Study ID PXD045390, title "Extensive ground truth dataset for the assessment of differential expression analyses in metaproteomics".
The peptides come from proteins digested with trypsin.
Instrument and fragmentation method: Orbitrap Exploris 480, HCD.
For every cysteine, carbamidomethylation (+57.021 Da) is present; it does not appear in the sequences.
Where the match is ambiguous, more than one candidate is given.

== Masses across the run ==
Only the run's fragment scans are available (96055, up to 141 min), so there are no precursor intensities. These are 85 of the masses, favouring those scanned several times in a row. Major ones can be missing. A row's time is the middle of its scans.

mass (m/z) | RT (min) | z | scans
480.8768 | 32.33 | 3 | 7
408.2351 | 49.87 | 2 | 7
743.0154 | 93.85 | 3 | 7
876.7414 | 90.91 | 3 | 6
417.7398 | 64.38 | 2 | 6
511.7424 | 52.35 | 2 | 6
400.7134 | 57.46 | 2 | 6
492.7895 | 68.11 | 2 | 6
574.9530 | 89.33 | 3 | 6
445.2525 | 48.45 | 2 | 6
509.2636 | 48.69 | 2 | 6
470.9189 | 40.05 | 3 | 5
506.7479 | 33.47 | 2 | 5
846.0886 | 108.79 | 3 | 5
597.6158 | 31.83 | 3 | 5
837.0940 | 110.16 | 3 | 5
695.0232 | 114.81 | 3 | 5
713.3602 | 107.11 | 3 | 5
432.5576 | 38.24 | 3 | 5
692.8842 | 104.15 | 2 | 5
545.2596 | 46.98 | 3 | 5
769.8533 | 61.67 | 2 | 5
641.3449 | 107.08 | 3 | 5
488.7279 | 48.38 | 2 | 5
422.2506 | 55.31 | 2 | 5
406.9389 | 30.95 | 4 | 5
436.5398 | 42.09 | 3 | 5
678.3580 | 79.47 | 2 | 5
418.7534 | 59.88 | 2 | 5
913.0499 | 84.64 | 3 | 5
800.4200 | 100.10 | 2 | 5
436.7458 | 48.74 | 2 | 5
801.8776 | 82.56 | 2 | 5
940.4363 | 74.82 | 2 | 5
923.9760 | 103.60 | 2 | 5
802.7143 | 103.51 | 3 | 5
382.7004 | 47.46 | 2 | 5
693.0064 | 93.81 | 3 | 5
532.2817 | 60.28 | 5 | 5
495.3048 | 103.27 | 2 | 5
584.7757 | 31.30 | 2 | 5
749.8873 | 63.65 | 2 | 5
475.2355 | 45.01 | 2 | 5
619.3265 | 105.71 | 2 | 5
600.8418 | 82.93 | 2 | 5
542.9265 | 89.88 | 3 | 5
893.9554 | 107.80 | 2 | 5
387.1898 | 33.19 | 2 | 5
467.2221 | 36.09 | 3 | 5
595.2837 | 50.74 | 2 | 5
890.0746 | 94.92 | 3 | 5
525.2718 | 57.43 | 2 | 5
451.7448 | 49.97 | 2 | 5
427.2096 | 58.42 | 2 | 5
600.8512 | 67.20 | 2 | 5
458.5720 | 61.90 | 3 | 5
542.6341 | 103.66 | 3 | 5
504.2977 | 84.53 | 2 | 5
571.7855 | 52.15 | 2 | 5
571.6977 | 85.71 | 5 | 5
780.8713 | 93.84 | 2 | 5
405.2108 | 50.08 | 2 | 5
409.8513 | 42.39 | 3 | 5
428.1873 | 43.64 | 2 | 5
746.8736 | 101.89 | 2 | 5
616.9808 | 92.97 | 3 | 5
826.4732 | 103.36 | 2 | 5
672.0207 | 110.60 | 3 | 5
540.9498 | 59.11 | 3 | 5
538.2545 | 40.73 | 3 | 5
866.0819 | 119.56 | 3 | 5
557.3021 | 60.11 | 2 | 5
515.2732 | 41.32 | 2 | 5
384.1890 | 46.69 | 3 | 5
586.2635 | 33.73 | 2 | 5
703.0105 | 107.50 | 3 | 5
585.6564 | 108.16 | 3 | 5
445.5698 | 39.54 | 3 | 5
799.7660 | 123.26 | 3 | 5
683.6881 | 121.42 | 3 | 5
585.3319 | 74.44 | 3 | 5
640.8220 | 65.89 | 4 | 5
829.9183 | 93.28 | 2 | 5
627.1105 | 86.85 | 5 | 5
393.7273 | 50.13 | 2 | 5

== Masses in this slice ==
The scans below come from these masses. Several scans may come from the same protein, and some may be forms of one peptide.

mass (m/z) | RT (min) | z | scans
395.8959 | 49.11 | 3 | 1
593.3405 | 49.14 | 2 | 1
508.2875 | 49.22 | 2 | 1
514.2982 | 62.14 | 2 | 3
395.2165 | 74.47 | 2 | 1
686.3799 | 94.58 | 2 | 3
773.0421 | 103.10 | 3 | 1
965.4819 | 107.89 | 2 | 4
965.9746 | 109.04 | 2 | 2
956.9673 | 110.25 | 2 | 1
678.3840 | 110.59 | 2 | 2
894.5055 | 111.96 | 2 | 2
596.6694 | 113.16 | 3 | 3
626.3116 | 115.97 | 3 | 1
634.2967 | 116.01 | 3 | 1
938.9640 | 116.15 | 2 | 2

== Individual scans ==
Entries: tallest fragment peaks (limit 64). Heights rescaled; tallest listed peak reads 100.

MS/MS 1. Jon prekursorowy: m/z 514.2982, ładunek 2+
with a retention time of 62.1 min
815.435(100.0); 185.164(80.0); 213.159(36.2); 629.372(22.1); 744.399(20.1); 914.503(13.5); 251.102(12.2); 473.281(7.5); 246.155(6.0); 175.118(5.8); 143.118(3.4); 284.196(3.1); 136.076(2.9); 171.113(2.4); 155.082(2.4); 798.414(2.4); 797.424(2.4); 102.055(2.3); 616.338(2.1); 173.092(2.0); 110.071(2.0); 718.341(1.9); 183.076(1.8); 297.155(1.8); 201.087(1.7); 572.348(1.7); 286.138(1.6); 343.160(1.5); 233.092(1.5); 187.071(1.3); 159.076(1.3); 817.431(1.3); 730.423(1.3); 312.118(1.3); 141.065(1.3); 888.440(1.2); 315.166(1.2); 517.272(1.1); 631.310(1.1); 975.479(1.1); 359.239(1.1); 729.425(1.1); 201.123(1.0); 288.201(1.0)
Ion assignments:
internal VA-CO: 143.118
internal AD-CO: 159.076
internal VA: 171.113
y(1): 175.118
a(2): 185.164
internal AD: 187.071
b(2): 213.159
b(3): 284.196
internal VAD: 286.138
y(2): 288.201
internal VADG: 343.160
y(3): 359.239
y(4): 473.281
y(5): 572.348
y(6): 629.372
y(7): 744.399
y(8)-H2O: 797.424
y(8)-NH3: 798.414
y(8): 815.435
y(9): 914.503
Best match: IVADGVNALR
Probability: 99%
Source protein: ATP-binding component of ABC transporter (sufC, Q1MG55, Rhizobium johnstonii)

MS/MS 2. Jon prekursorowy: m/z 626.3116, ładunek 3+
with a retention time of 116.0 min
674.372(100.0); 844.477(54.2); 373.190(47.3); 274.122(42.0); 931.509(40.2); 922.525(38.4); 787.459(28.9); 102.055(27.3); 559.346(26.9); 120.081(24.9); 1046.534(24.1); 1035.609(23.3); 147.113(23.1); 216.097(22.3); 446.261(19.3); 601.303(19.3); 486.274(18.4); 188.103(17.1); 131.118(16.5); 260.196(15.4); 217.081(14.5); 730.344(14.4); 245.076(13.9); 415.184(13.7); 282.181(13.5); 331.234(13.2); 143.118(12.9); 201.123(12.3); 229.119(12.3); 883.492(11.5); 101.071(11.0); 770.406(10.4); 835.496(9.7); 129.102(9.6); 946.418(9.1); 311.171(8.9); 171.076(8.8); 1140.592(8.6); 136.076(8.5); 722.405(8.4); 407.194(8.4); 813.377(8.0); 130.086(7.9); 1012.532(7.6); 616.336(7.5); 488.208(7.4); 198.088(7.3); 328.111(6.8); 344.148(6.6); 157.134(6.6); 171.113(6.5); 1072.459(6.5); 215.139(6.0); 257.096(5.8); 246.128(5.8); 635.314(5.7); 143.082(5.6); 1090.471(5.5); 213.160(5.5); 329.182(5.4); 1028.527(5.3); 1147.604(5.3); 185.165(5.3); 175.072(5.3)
Ion assignments:
imm E: 102.055
y(1)-H2O: 129.102
y(1)-NH3: 130.086
internal GL-CO: 143.118
y(1): 147.113
internal GL: 171.113
internal VL-CO: 185.165
internal LD-CO: 201.123
internal VL: 213.160
internal TD: 217.081
internal LD: 229.119
internal DE: 245.076
a(2): 246.128
y(2): 260.196
b(2): 274.122
y(3): 331.234
internal DID: 344.148
b(3): 373.190
internal DIDA: 415.184
y(4): 446.261
b(4): 486.274
y(5): 559.346
b(5): 601.303
y(6): 674.372
b(6): 730.344
y(7): 787.459
b(7)-H2O: 813.377
y(8): 844.477
y(9): 931.509
b(8): 946.418
y(10)-H2O: 1028.527
y(10): 1046.534
b(10)-H2O: 1072.459
b(10): 1090.471
Best match: LCVLDETDSGLDIDALK
Probability: 99%
Source protein: ATP-binding component of ABC transporter (sufC, Q1MG55, Rhizobium johnstonii)
Likely co-fragmented peptide: NTLSLDSFLLK/2 at m/z 625.85, with b(2) 216.097, b(3) 329.182, y(6) 722.405, y(7) 835.496, y(8) 922.525, y(9) 1035.609

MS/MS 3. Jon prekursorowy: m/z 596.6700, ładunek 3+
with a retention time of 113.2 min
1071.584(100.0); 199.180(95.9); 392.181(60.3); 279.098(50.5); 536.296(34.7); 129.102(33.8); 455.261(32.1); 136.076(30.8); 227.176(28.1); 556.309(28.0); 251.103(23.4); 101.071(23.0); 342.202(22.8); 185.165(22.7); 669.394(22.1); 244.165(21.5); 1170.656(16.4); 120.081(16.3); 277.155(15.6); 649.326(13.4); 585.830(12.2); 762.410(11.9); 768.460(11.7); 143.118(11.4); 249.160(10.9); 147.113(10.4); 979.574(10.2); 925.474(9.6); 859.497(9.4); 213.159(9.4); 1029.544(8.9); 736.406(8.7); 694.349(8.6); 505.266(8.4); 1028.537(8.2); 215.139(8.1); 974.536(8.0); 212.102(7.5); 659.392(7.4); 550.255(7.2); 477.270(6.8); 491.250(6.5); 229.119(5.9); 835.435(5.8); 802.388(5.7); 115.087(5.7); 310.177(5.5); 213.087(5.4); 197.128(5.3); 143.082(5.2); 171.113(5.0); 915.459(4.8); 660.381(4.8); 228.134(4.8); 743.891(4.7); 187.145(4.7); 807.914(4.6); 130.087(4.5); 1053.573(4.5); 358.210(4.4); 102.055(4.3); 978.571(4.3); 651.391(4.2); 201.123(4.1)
Ion assignments:
y(1)-H2O: 129.102
y(1)-NH3: 130.087
imm Y: 136.076
y(1): 147.113
a(2): 199.180
b(2): 227.176
y(2): 310.177
b(3): 342.202
internal LDY: 392.181
a(4): 477.270
internal DYIV: 491.250
b(4): 505.266
y(9)++: 536.296
y(10)++: 585.830
internal PDTVHV: 649.326
y(5): 659.392
y(7): 859.497
y(8): 974.536
y(9)-H2O: 1053.573
y(9): 1071.584
y(10): 1170.656
Best match: LLDYIVPDTVHVLYK
Probability: 99%
Source protein: ATP-binding component of ABC transporter (sufC, Q1MG55, Rhizobium johnstonii)
Likely co-fragmented peptide: GIKDWSDLIKDDVQVITPNPK/4 at m/z 596.07, with b(2) 171.113, y(2) 244.165, y(3) 358.210, y(4) 455.261, y(5) 556.309, y(6) 669.394, y(7) 768.460, b(8) 915.459, b(9) 1028.537

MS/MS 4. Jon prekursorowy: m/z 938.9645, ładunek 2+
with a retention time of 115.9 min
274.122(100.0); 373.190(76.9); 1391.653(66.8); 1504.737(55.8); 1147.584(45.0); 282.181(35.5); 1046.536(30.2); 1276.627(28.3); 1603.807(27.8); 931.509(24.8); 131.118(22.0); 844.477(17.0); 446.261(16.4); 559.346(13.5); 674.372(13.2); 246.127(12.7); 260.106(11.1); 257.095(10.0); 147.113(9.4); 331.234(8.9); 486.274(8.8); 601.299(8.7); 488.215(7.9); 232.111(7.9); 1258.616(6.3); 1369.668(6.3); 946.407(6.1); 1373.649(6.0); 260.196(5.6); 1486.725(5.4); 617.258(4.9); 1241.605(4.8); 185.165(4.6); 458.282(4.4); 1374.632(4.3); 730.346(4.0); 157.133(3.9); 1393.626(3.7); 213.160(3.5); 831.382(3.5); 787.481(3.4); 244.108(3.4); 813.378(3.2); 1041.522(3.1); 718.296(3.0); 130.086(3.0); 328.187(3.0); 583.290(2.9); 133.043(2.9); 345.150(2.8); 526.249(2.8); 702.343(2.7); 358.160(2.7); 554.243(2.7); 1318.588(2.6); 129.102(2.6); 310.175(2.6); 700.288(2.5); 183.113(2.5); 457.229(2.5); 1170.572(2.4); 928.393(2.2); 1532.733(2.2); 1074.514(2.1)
Same neutral mass as scan 2, in a different charge state and at about the same time. Recurring here: that scan's y(2), y(3), y(4), y(5), y(6), y(8), y(9) and y(10).
Ion assignments:
y(1)-H2O: 129.102
y(1)-NH3: 130.086
imm C(cam): 133.043
y(1): 147.113
internal VL-CO: 185.165
internal VL: 213.160
internal CV-CO: 232.111
a(2): 246.127
internal CV: 260.106
y(2): 260.196
b(2): 274.122
internal VLD: 328.187
y(3): 331.234
internal LDE: 358.160
b(3): 373.190
y(4): 446.261
internal VLDE: 457.229
a(4): 458.282
b(4): 486.274
internal CVLD: 488.215
y(5): 559.346
b(5)-H2O: 583.290
b(5): 601.299
y(6): 674.372
b(6): 730.346
b(7)-H2O: 813.378
y(8): 844.477
y(9): 931.509
y(10): 1046.536
y(11): 1147.584
y(12)-H2O: 1258.616
y(12): 1276.627
b(12): 1318.588
y(13)-H2O: 1373.649
y(13)-NH3: 1374.632
y(13): 1391.653
y(14)-H2O: 1486.725
y(14): 1504.737
y(15): 1603.807
Best match: LCVLDETDSGLDIDALK
Probability: 99%
Source protein: ATP-binding component of ABC transporter (sufC, Q1MG55, Rhizobium johnstonii)
Likely co-fragmented peptide: GWTYGAAEFLQVEDYK/2 at m/z 938.94, with b(2) 244.108, y(2) 310.175, y(4) 554.243, y(8) 1041.522, y(9) 1170.572, y(10) 1241.605, y(12) 1369.668, y(13) 1532.733

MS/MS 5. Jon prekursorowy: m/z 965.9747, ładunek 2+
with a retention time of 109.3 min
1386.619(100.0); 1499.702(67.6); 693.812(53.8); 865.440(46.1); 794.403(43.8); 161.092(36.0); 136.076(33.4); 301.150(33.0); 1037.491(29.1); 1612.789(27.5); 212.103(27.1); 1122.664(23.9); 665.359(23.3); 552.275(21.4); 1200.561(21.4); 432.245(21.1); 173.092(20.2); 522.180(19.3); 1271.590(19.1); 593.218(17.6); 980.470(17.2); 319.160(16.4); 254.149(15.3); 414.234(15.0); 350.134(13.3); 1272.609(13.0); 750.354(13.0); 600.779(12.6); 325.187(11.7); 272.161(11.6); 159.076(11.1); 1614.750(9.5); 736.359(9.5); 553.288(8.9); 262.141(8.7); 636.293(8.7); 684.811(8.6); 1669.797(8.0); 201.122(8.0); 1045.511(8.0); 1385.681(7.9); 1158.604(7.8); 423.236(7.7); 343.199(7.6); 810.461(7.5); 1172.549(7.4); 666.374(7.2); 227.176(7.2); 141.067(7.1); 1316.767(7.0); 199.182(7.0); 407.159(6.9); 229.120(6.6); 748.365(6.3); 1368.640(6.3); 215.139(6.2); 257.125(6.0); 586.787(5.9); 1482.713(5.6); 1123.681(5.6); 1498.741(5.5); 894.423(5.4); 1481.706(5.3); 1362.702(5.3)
Ion assignments:
imm Y: 136.076
internal GT-H2O: 141.067
internal GT: 159.076
y(2): 161.092
internal TA: 173.092
internal II-CO: 199.182
internal DI-CO: 201.122
b(2): 215.139
internal II: 227.176
internal DI: 229.120
internal IGT-H2O: 254.149
y(3): 262.141
internal IGT: 272.161
y(4)-H2O: 301.150
y(4): 319.160
internal IGTA: 343.199
internal YAD: 350.134
internal AN[+0.9840]GY: 407.159
y(5)-H2O: 414.234
b(4): 423.236
y(5): 432.245
b(5): 552.275
b(11)++: 600.779
b(12)++: 636.293
b(6): 665.359
b(13)-H2O++: 684.811
b(13)++: 693.812
b(14)++: 750.354
b(7): 794.403
b(8): 865.440
b(9): 980.470
b(10): 1037.491
b(11): 1200.561
b(12): 1271.590
b(13): 1386.619
b(14)-H2O: 1481.706
b(14)-H2O isotope: 1482.713
b(14): 1499.702
b(15): 1612.789
b(16): 1669.797
Best match: TLAHELEAN[+0.9840]GYADIIGTAA
Probability: 99%
Source protein: ATP-binding component of ABC transporter (sufC, Q1MG55, Rhizobium johnstonii)

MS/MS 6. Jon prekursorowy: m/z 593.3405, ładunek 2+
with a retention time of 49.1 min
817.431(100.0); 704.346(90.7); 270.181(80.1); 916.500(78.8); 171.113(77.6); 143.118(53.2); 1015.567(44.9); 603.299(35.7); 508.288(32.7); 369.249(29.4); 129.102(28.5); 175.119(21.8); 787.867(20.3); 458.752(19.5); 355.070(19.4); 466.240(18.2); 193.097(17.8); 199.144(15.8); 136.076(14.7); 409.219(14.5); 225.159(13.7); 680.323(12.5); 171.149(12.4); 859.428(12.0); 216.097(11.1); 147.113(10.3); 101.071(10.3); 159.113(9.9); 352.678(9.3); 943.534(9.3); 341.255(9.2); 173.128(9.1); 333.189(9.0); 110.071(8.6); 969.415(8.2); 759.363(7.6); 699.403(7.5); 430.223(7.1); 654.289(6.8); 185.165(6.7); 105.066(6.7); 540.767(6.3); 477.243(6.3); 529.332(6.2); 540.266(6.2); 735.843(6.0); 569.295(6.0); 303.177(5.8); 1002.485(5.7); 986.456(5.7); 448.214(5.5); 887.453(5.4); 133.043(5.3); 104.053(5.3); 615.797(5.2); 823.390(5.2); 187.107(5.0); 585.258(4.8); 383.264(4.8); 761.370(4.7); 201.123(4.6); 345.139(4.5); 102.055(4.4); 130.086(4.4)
Ion assignments:
imm Q: 101.071
imm H: 110.071
imm Y: 136.076
a(2): 143.118
b(2): 171.113
internal VV-CO: 171.149
y(1): 175.119
internal VV: 199.144
b(3): 270.181
y(2): 303.177
a(4): 341.255
y(5)++: 352.678
b(4): 369.249
y(6)++: 409.219
y(7)++: 458.752
y(3): 466.240
y(8)++: 508.288
y(4): 603.299
y(5): 704.346
y(6): 817.431
y(7): 916.500
y(8): 1015.567
Best match: AVVVITHYQR
Probability: 99%
Source protein: ATP-binding component of ABC transporter (sufC, Q1MG55, Rhizobium johnstonii)

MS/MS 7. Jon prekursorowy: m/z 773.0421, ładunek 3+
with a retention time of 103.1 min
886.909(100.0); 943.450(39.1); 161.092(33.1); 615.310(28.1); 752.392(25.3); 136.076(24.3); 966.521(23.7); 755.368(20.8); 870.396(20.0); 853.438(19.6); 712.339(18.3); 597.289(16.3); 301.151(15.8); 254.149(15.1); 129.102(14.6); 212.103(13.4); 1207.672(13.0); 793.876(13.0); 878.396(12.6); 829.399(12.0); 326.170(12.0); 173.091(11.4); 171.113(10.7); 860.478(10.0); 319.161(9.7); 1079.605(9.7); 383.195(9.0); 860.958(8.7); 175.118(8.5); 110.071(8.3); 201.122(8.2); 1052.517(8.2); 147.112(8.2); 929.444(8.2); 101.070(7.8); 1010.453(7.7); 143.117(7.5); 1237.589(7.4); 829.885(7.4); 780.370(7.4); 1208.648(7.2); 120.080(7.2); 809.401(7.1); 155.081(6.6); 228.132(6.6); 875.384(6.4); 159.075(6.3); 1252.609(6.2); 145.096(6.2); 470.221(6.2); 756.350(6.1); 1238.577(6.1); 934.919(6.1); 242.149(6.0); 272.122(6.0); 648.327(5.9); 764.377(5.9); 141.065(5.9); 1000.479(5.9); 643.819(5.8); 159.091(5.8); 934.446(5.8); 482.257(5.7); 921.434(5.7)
Against scan 5, this peptide measures about 386.17 Da heavier. Recurring here: scan 5's y(2) and y(4). Moved by the same mass, divided by the ion's charge: scan 5's b(11)++ to 793.876 (b(15)++ here), b(13)++ to 886.909 (b(17)++ here), b(14)++ to 943.450 (b(18)++ here).
Ion assignments:
imm H: 110.071
imm Y: 136.076
internal GT-H2O: 141.065
internal IG-CO: 143.117
internal TA-CO: 145.096
internal TA-H2O: 155.081
internal GT: 159.075
y(2): 161.092
internal IG: 171.113
internal TA: 173.091
y(4)-H2O: 301.151
y(4): 319.161
b(9)++: 470.221
b(14)++: 712.339
b(15)++: 793.876
b(16)++: 829.399
b(17)-NH3++: 878.396
b(17)++: 886.909
b(9)-H2O: 921.434
b(18)-H2O++: 934.446
b(18)-NH3++: 934.919
b(18)++: 943.450
b(10): 1052.517
b(12): 1252.609
Best match: SGDKTLAHELEANGYADIIGTAA
Probability: 90%
Source protein: ATP-binding component of ABC transporter (sufC, Q1MG55, Rhizobium johnstonii)
Likely co-fragmented peptide: VGDPLDPSTQVGAIITPEHLEK/3 at m/z 772.74, with y(1) 147.112, b(3) 272.122, b(5) 482.257, b(6) 597.289, y(6) 752.392, y(7) 853.438, y(8) 966.521, y(9) 1079.605, y(11) 1207.672

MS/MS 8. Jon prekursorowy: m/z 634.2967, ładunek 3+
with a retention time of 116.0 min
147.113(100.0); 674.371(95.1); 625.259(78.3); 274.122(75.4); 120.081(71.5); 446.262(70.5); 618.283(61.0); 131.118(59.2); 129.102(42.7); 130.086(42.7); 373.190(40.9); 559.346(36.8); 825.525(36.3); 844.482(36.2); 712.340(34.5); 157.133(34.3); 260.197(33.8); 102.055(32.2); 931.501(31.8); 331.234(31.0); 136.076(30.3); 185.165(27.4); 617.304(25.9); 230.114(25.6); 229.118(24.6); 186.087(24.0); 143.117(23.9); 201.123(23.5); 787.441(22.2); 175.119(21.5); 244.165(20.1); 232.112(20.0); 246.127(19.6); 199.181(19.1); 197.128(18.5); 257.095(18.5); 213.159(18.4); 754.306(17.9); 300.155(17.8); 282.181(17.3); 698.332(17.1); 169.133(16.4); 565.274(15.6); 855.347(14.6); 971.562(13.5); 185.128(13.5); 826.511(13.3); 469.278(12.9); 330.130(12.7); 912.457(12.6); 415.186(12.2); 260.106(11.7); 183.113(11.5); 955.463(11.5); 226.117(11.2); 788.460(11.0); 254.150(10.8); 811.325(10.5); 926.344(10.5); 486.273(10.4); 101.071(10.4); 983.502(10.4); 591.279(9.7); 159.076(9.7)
Against scan 4, this peptide measures about 23.95 Da heavier. The peaks in common include that scan's y(1), y(2), y(3), y(4), y(5), y(6), y(8) and y(9). Shifted by that mass: scan 4's b(5) to 625.259, b(6) to 754.306.
Ion assignments:
imm E: 102.055
y(1)-H2O: 129.102
y(1)-NH3: 130.086
y(1): 147.113
internal AL-CO: 157.133
internal AL: 185.128
internal VL-CO: 185.165
internal LD-CO: 201.123
internal VL: 213.159
internal LD: 229.118
internal CV-CO: 232.112
a(2): 246.127
internal CV: 260.106
y(2): 260.197
b(2): 274.122
internal IDA: 300.155
y(3): 331.234
b(3): 373.190
y(4): 446.262
b(4): 486.273
y(5): 559.346
b(5): 625.259
y(6): 674.371
b(6): 754.306
y(8): 844.482
b(7): 855.347
y(9): 931.501
Best match: LCVLDETDSGLDIDALK with an aluminium ion in place of three protons (+23.958 Da); the site is not settled
Probability: 90%
Source protein: ATP-binding component of ABC transporter (sufC, Q1MG55, Rhizobium johnstonii)

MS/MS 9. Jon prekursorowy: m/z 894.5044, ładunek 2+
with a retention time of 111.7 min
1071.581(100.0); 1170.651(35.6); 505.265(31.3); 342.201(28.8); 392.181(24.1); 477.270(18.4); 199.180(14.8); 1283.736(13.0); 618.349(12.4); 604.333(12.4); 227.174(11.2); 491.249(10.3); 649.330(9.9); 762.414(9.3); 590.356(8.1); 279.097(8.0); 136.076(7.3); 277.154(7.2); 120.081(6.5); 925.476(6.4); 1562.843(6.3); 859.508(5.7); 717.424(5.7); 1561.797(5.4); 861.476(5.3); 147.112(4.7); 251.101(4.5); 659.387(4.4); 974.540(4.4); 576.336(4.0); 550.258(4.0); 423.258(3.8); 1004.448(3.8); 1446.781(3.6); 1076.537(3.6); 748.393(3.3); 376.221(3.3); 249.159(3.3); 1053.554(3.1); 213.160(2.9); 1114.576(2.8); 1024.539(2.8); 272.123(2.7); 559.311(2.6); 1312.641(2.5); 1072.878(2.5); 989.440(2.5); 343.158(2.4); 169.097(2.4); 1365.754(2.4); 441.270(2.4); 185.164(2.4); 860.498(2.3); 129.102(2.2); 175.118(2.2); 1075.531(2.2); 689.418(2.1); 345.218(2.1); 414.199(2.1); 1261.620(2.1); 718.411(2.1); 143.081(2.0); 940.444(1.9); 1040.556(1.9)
Same neutral mass as scan 3, in a different charge state. Recurring here: that scan's b(3), b(4), y(1), y(5), y(7), y(8), y(9) and y(10).
Ion assignments:
y(1)-H2O: 129.102
imm Y: 136.076
y(1): 147.112
internal IV-CO: 185.164
a(2): 199.180
internal IV: 213.160
b(2): 227.174
internal YI-CO: 249.159
internal DY-CO: 251.101
internal YI: 277.154
internal DY: 279.097
b(3): 342.201
internal YIV: 376.221
internal LDY: 392.181
y(3): 423.258
a(4): 477.270
internal DYIV: 491.249
b(4): 505.265
internal PDTVH: 550.258
a(5): 590.356
b(5): 618.349
internal PDTVHV: 649.330
y(5): 659.387
a(6): 689.418
b(6): 717.424
y(7): 859.508
y(8): 974.540
y(9): 1071.581
y(10): 1170.651
y(11): 1283.736
b(12): 1365.754
y(12): 1446.781
Best match: LLDYIVPDTVHVLYK
Probability: 99%
Source protein: ATP-binding component of ABC transporter (sufC, Q1MG55, Rhizobium johnstonii)

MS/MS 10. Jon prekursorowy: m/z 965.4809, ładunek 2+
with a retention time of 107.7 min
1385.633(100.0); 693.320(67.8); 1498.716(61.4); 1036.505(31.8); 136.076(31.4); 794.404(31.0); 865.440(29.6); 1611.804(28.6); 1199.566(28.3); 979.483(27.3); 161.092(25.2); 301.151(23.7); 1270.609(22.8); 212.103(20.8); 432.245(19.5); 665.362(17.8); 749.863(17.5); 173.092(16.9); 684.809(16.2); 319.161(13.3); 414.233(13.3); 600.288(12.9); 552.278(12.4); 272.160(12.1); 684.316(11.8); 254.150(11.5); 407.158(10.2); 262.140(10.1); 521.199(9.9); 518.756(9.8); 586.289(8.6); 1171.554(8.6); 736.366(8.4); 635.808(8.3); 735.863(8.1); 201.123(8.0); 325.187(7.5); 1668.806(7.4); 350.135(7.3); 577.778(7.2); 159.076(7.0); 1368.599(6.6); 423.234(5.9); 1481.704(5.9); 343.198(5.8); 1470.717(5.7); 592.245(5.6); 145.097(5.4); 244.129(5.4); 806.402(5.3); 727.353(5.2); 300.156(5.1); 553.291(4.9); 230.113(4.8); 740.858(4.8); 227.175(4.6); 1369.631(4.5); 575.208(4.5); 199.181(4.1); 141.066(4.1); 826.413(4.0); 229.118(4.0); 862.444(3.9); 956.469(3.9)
Against scan 5, the neutral mass is about 0.99 Da lighter. Shared peaks include scan 5's b(5), b(6), b(7), b(8), y(2), y(3), y(4) and y(5). Shifted by that mass, divided by the ion's charge: that scan's b(9) to 979.483, b(10) to 1036.505, b(11) to 1199.566, b(11)++ to 600.288, b(12) to 1270.609.
Ion assignments:
imm Y: 136.076
internal GT-H2O: 141.066
internal TA-CO: 145.097
internal GT: 159.076
y(2): 161.092
internal TA: 173.092
internal II-CO: 199.181
internal DI-CO: 201.123
internal GTA-H2O: 212.103
internal II: 227.175
internal DI: 229.118
internal GTA: 230.113
y(3)-H2O: 244.129
internal IGT-H2O: 254.150
y(3): 262.140
internal IGT: 272.160
internal ADI: 300.156
y(4)-H2O: 301.151
y(4): 319.161
internal IGTA: 343.198
internal YAD: 350.135
internal GYAD: 407.158
y(5)-H2O: 414.233
b(4): 423.234
y(5): 432.245
b(10)++: 518.756
b(5): 552.278
b(11)++: 600.288
b(12)++: 635.808
b(6): 665.362
b(13)-H2O++: 684.316
b(13)-NH3++: 684.809
b(13)++: 693.320
b(14)-H2O++: 740.858
b(14)++: 749.863
b(7): 794.404
b(15)++: 806.402
b(8): 865.440
prec-H2O++: 956.469
b(9): 979.483
b(10): 1036.505
b(11): 1199.566
b(12): 1270.609
b(13)-NH3: 1368.599
b(13): 1385.633
a(14): 1470.717
b(14): 1498.716
b(15): 1611.804
Best match: TLAHELEANGYADIIGTAA
Probability: 99%
Source protein: ATP-binding component of ABC transporter (sufC, Q1MG55, Rhizobium johnstonii)

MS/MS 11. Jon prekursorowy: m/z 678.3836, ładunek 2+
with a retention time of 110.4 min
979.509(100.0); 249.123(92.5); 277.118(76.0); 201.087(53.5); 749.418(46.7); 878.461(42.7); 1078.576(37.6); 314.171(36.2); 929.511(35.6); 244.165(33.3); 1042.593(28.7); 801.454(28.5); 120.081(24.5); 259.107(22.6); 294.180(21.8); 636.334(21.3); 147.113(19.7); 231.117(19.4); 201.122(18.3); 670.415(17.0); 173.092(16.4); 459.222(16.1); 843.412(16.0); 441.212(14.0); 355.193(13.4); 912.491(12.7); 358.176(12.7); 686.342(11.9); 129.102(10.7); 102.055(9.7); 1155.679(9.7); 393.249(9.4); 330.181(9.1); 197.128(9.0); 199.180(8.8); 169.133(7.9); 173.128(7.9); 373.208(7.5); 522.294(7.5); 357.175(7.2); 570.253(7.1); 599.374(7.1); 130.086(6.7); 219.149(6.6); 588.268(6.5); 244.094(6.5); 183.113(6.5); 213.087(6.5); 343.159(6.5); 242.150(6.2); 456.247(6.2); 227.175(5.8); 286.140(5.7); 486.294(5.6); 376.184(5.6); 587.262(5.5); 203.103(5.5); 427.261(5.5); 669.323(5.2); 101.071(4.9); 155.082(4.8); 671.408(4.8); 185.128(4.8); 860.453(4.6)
Ion assignments:
imm Q: 101.071
imm E: 102.055
y(1)-H2O: 129.102
y(1)-NH3: 130.086
y(1): 147.113
a(2): 173.092
b(2): 201.087
y(2): 244.165
b(3): 314.171
y(3)-H2O: 355.193
y(3): 373.208
y(4): 486.294
y(5): 599.374
b(6)-NH3: 669.323
y(6): 670.415
y(7): 801.454
y(8)-NH3: 912.491
y(8): 929.511
y(9): 1042.593
y(10): 1155.679
Best match: AEILQMALLEPK
Probability: 99%
Source protein: ATP-binding component of ABC transporter (sufC, Q1MG55, Rhizobium johnstonii)
Likely co-fragmented peptide: EFVTELNEVFK/2 at m/z 677.85, with b(2) 277.118, y(2) 294.180, b(3) 376.184, y(3) 393.249, y(4) 522.294, y(5) 636.334, y(6) 749.418, y(7) 878.461, y(8) 979.509, y(9) 1078.576

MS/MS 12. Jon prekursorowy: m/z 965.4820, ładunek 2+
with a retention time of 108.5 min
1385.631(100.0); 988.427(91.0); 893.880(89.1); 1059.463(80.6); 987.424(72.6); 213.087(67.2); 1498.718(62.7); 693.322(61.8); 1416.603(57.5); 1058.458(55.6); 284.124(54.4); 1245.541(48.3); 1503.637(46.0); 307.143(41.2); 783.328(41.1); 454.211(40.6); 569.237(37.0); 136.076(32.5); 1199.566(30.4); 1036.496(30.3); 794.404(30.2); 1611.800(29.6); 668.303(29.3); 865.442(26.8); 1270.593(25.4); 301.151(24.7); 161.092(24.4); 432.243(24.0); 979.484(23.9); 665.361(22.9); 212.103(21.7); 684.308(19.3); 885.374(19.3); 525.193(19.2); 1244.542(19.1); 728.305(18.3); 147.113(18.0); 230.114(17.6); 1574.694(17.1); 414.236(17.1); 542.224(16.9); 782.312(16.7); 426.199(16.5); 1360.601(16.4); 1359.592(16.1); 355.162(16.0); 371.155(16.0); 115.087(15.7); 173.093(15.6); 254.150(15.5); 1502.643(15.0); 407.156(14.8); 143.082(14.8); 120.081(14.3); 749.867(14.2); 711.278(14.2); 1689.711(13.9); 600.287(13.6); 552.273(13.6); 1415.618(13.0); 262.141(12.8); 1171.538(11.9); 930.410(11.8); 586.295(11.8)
Same precursor as scan 10. Recurring here: that scan's b(13), b(13)++, b(14), b(14)++, b(15), y(2), y(3) and y(5).
Ion assignments:
imm Y: 136.076
y(2)-H2O: 143.082
y(2): 161.092
internal GTA-H2O: 212.103
internal GTA: 230.114
y(3): 262.141
y(4)-H2O: 301.151
internal GYAD: 407.156
y(5)-H2O: 414.236
y(5): 432.243
b(5): 552.273
b(11)++: 600.287
b(6): 665.361
b(13)-H2O++: 684.308
b(13)++: 693.322
b(14)++: 749.867
b(7): 794.404
b(8): 865.442
b(9): 979.484
b(10): 1036.496
b(11): 1199.566
b(12): 1270.593
b(13): 1385.631
b(14): 1498.718
b(15): 1611.800
Best match: TLAHELEANGYADIIGTAA
Probability: 99%
Source protein: ATP-binding component of ABC transporter (sufC, Q1MG55, Rhizobium johnstonii)

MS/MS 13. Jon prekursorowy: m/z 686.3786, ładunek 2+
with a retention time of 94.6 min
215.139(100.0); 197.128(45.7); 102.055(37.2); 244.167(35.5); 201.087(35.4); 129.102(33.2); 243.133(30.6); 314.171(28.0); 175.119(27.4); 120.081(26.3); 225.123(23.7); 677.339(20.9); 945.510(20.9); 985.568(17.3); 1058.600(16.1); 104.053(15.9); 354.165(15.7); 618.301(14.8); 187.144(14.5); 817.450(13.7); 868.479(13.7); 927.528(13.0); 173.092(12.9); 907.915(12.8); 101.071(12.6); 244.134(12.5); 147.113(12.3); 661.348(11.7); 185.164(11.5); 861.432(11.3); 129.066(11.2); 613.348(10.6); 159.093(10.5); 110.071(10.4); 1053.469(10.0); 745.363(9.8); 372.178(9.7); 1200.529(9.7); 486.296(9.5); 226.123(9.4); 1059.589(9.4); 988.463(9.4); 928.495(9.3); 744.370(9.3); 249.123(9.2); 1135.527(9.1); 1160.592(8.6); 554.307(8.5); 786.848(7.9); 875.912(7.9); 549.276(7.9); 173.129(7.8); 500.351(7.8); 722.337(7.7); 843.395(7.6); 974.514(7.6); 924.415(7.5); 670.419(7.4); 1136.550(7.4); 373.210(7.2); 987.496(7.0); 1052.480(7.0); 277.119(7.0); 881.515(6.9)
Against scan 11, the neutral mass is about 15.99 Da heavier. Recurring here: scan 11's b(2), b(3), y(1), y(2), y(3), y(4) and y(6). Moved by the same mass: that scan's y(7) to 817.450, y(8) to 945.510, y(9) to 1058.600.
Ion assignments:
imm Q: 101.071
imm E: 102.055
imm M: 104.053
y(1)-H2O: 129.102
y(1): 147.113
a(2): 173.092
b(2): 201.087
y(2): 244.167
b(3): 314.171
y(3): 373.210
y(4): 486.296
y(6): 670.419
y(7): 817.450
y(8)-CH4SO: 881.515
y(8)-NH3: 928.495
y(8): 945.510
y(9): 1058.600
Best match: AEILQM[+15.9949]ALLEPK
Probability: 99%
Source protein: ATP-binding component of ABC transporter (sufC, Q1MG55, Rhizobium johnstonii)

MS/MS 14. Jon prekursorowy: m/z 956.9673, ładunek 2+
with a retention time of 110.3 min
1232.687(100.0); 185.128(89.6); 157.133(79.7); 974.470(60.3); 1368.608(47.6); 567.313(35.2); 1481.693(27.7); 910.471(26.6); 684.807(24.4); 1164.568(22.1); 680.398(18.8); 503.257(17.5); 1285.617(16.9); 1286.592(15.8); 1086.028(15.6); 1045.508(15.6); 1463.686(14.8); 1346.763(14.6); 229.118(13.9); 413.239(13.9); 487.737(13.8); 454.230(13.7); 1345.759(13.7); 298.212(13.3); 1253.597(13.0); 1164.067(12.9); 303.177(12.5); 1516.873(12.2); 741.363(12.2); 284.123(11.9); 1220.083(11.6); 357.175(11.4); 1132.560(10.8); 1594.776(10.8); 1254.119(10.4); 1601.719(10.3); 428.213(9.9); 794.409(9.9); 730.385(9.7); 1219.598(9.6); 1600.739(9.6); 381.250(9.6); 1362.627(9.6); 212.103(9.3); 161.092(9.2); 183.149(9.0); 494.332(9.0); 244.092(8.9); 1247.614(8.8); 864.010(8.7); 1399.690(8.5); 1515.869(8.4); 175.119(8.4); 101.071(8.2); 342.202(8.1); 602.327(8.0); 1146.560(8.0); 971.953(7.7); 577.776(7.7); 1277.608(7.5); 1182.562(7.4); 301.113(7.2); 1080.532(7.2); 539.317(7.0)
Ion assignments:
y(2): 161.092
b(13)++: 684.807
b(7): 794.409
b(13): 1368.608
b(14)-H2O: 1463.686
b(14): 1481.693
b(15): 1594.776
Best match: TLAHELEAN[-17.0265]GYADIIGTAA
Probability: 35%
Source protein: ATP-binding component of ABC transporter (sufC, Q1MG55, Rhizobium johnstonii), if the peptide is right

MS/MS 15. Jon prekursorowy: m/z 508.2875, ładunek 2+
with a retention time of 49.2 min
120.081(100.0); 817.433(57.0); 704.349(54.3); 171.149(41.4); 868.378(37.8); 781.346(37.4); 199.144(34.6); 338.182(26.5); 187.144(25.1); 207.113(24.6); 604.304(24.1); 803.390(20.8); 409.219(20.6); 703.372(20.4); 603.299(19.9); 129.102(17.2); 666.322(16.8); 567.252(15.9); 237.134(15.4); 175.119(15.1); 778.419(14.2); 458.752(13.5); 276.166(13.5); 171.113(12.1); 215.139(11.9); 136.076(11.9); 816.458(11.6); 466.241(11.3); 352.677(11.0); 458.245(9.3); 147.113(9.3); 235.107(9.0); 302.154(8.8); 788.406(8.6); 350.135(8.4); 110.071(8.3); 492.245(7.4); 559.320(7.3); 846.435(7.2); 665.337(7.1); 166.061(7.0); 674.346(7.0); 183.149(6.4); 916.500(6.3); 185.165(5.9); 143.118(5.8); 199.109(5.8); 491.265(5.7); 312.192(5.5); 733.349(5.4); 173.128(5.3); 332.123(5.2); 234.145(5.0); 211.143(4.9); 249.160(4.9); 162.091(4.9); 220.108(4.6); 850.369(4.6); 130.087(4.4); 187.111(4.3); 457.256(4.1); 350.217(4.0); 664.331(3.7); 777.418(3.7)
Against scan 6, this peptide measures about 170.11 Da lighter. The peaks in common include that scan's y(3), y(4), y(5), y(5)++, y(6), y(6)++, y(7) and y(7)++. Moved by the same mass: that scan's b(4) to 199.144 (b(2) here).
Ion assignments:
imm H: 110.071
imm Y: 136.076
a(2): 171.149
y(1): 175.119
b(2): 199.144
y(4)++: 302.154
y(5)++: 352.677
y(6)++: 409.219
y(7)++: 458.752
y(3): 466.241
y(4): 603.299
y(5): 704.349
y(6): 817.433
y(7): 916.500
Best match: VVITHYQR
Probability: 99%
Source protein: ATP-binding component of ABC transporter (sufC, Q1MG55, Rhizobium johnstonii)

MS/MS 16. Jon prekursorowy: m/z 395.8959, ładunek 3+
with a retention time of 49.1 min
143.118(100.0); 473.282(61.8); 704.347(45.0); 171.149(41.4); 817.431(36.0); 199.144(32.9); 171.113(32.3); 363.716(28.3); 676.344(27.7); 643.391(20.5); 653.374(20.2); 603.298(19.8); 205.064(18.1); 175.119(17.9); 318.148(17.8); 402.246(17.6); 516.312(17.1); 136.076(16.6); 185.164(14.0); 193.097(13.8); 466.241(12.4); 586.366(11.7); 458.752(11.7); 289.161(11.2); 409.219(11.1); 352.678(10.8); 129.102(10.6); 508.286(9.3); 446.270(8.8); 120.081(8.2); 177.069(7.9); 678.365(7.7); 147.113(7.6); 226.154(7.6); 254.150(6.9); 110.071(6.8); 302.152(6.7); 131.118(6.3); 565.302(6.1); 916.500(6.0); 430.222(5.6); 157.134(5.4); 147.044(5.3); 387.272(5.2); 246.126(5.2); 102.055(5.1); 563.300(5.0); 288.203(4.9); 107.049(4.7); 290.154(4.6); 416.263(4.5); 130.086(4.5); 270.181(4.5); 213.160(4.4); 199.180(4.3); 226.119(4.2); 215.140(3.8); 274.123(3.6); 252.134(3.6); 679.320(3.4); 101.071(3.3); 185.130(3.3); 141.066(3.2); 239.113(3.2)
The same neutral mass as scan 6, at another charge and at about the same time. The peaks in common include that scan's y(4), y(5), y(5)++, y(6), y(6)++, y(7), y(7)++ and y(8)++.
Ion assignments:
imm Q: 101.071
imm H: 110.071
imm Y: 136.076
a(2): 143.118
b(2): 171.113
y(1): 175.119
b(3): 270.181
y(4)++: 302.152
y(5)++: 352.678
y(6)++: 409.219
y(7)++: 458.752
y(3): 466.241
y(8)++: 508.286
y(4): 603.298
y(5): 704.347
y(6): 817.431
y(7): 916.500
Best match: AVVVITHYQR
Probability: 99%
Source protein: ATP-binding component of ABC transporter (sufC, Q1MG55, Rhizobium johnstonii)
Likely co-fragmented peptide: M[+15.9949]GLALNR/2 at m/z 395.72, with b(2) 205.064, y(2) 289.161, b(3) 318.148, y(3) 402.246, y(4) 473.282, y(5) 586.366, y(6) 643.391

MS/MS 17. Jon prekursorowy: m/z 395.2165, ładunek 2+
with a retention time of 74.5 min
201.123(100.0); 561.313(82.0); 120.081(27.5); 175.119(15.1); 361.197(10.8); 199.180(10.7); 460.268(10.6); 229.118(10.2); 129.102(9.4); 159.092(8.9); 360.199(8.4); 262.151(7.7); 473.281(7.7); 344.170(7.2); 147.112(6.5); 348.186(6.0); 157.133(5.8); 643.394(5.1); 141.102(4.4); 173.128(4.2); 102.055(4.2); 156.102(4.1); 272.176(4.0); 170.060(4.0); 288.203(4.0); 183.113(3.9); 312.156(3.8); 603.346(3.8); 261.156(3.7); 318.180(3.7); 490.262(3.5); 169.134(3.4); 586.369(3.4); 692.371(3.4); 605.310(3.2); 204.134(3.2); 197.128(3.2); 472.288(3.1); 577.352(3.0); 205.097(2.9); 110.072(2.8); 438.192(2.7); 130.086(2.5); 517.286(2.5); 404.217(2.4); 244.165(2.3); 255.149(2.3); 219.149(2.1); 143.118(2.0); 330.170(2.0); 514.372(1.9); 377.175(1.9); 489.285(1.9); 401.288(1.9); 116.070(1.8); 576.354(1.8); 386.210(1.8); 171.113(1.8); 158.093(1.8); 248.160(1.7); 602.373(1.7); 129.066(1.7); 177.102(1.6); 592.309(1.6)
Ion assignments: no assignments
Best match: no confident match

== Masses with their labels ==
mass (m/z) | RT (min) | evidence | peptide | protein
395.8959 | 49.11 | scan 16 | AVVVITHYQR | sufC
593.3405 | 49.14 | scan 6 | AVVVITHYQR | sufC
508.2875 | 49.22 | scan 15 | VVITHYQR | sufC
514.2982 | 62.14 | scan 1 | IVADGVNALR | sufC
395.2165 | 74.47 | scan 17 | not assigned | -
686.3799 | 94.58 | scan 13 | AEILQM[+15.9949]ALLEPK | sufC
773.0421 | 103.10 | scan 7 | SGDKTLAHELEANGYADIIGTAA | sufC
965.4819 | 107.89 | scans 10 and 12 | TLAHELEANGYADIIGTAA | sufC
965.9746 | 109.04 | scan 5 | TLAHELEAN[+0.9840]GYADIIGTAA | sufC
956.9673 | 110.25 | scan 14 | TLAHELEAN[-17.0265]GYADIIGTAA (only a guess) | sufC, if the peptide is right
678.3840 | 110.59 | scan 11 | AEILQMALLEPK | sufC
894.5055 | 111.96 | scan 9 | LLDYIVPDTVHVLYK | sufC
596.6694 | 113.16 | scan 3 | LLDYIVPDTVHVLYK | sufC
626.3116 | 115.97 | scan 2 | LCVLDETDSGLDIDALK | sufC
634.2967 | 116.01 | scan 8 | LCVLDETDSGLDIDALK and an aluminium ion in place of three protons (+23.958 Da), position not fixed by the fragments | sufC
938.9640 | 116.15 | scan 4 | LCVLDETDSGLDIDALK | sufC

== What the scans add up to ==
- Scans 1, 2, 3, 4, 5, 6, 7, 8, 9, 10, 11, 12, 13, 15 and 16: 8 peptides of ATP-binding component of ABC transporter (sufC, Q1MG55, Rhizobium johnstonii). These scans cover residues 156-194, 199-223 and 229-251 of its 251 residues. Scan 14 may belong here too.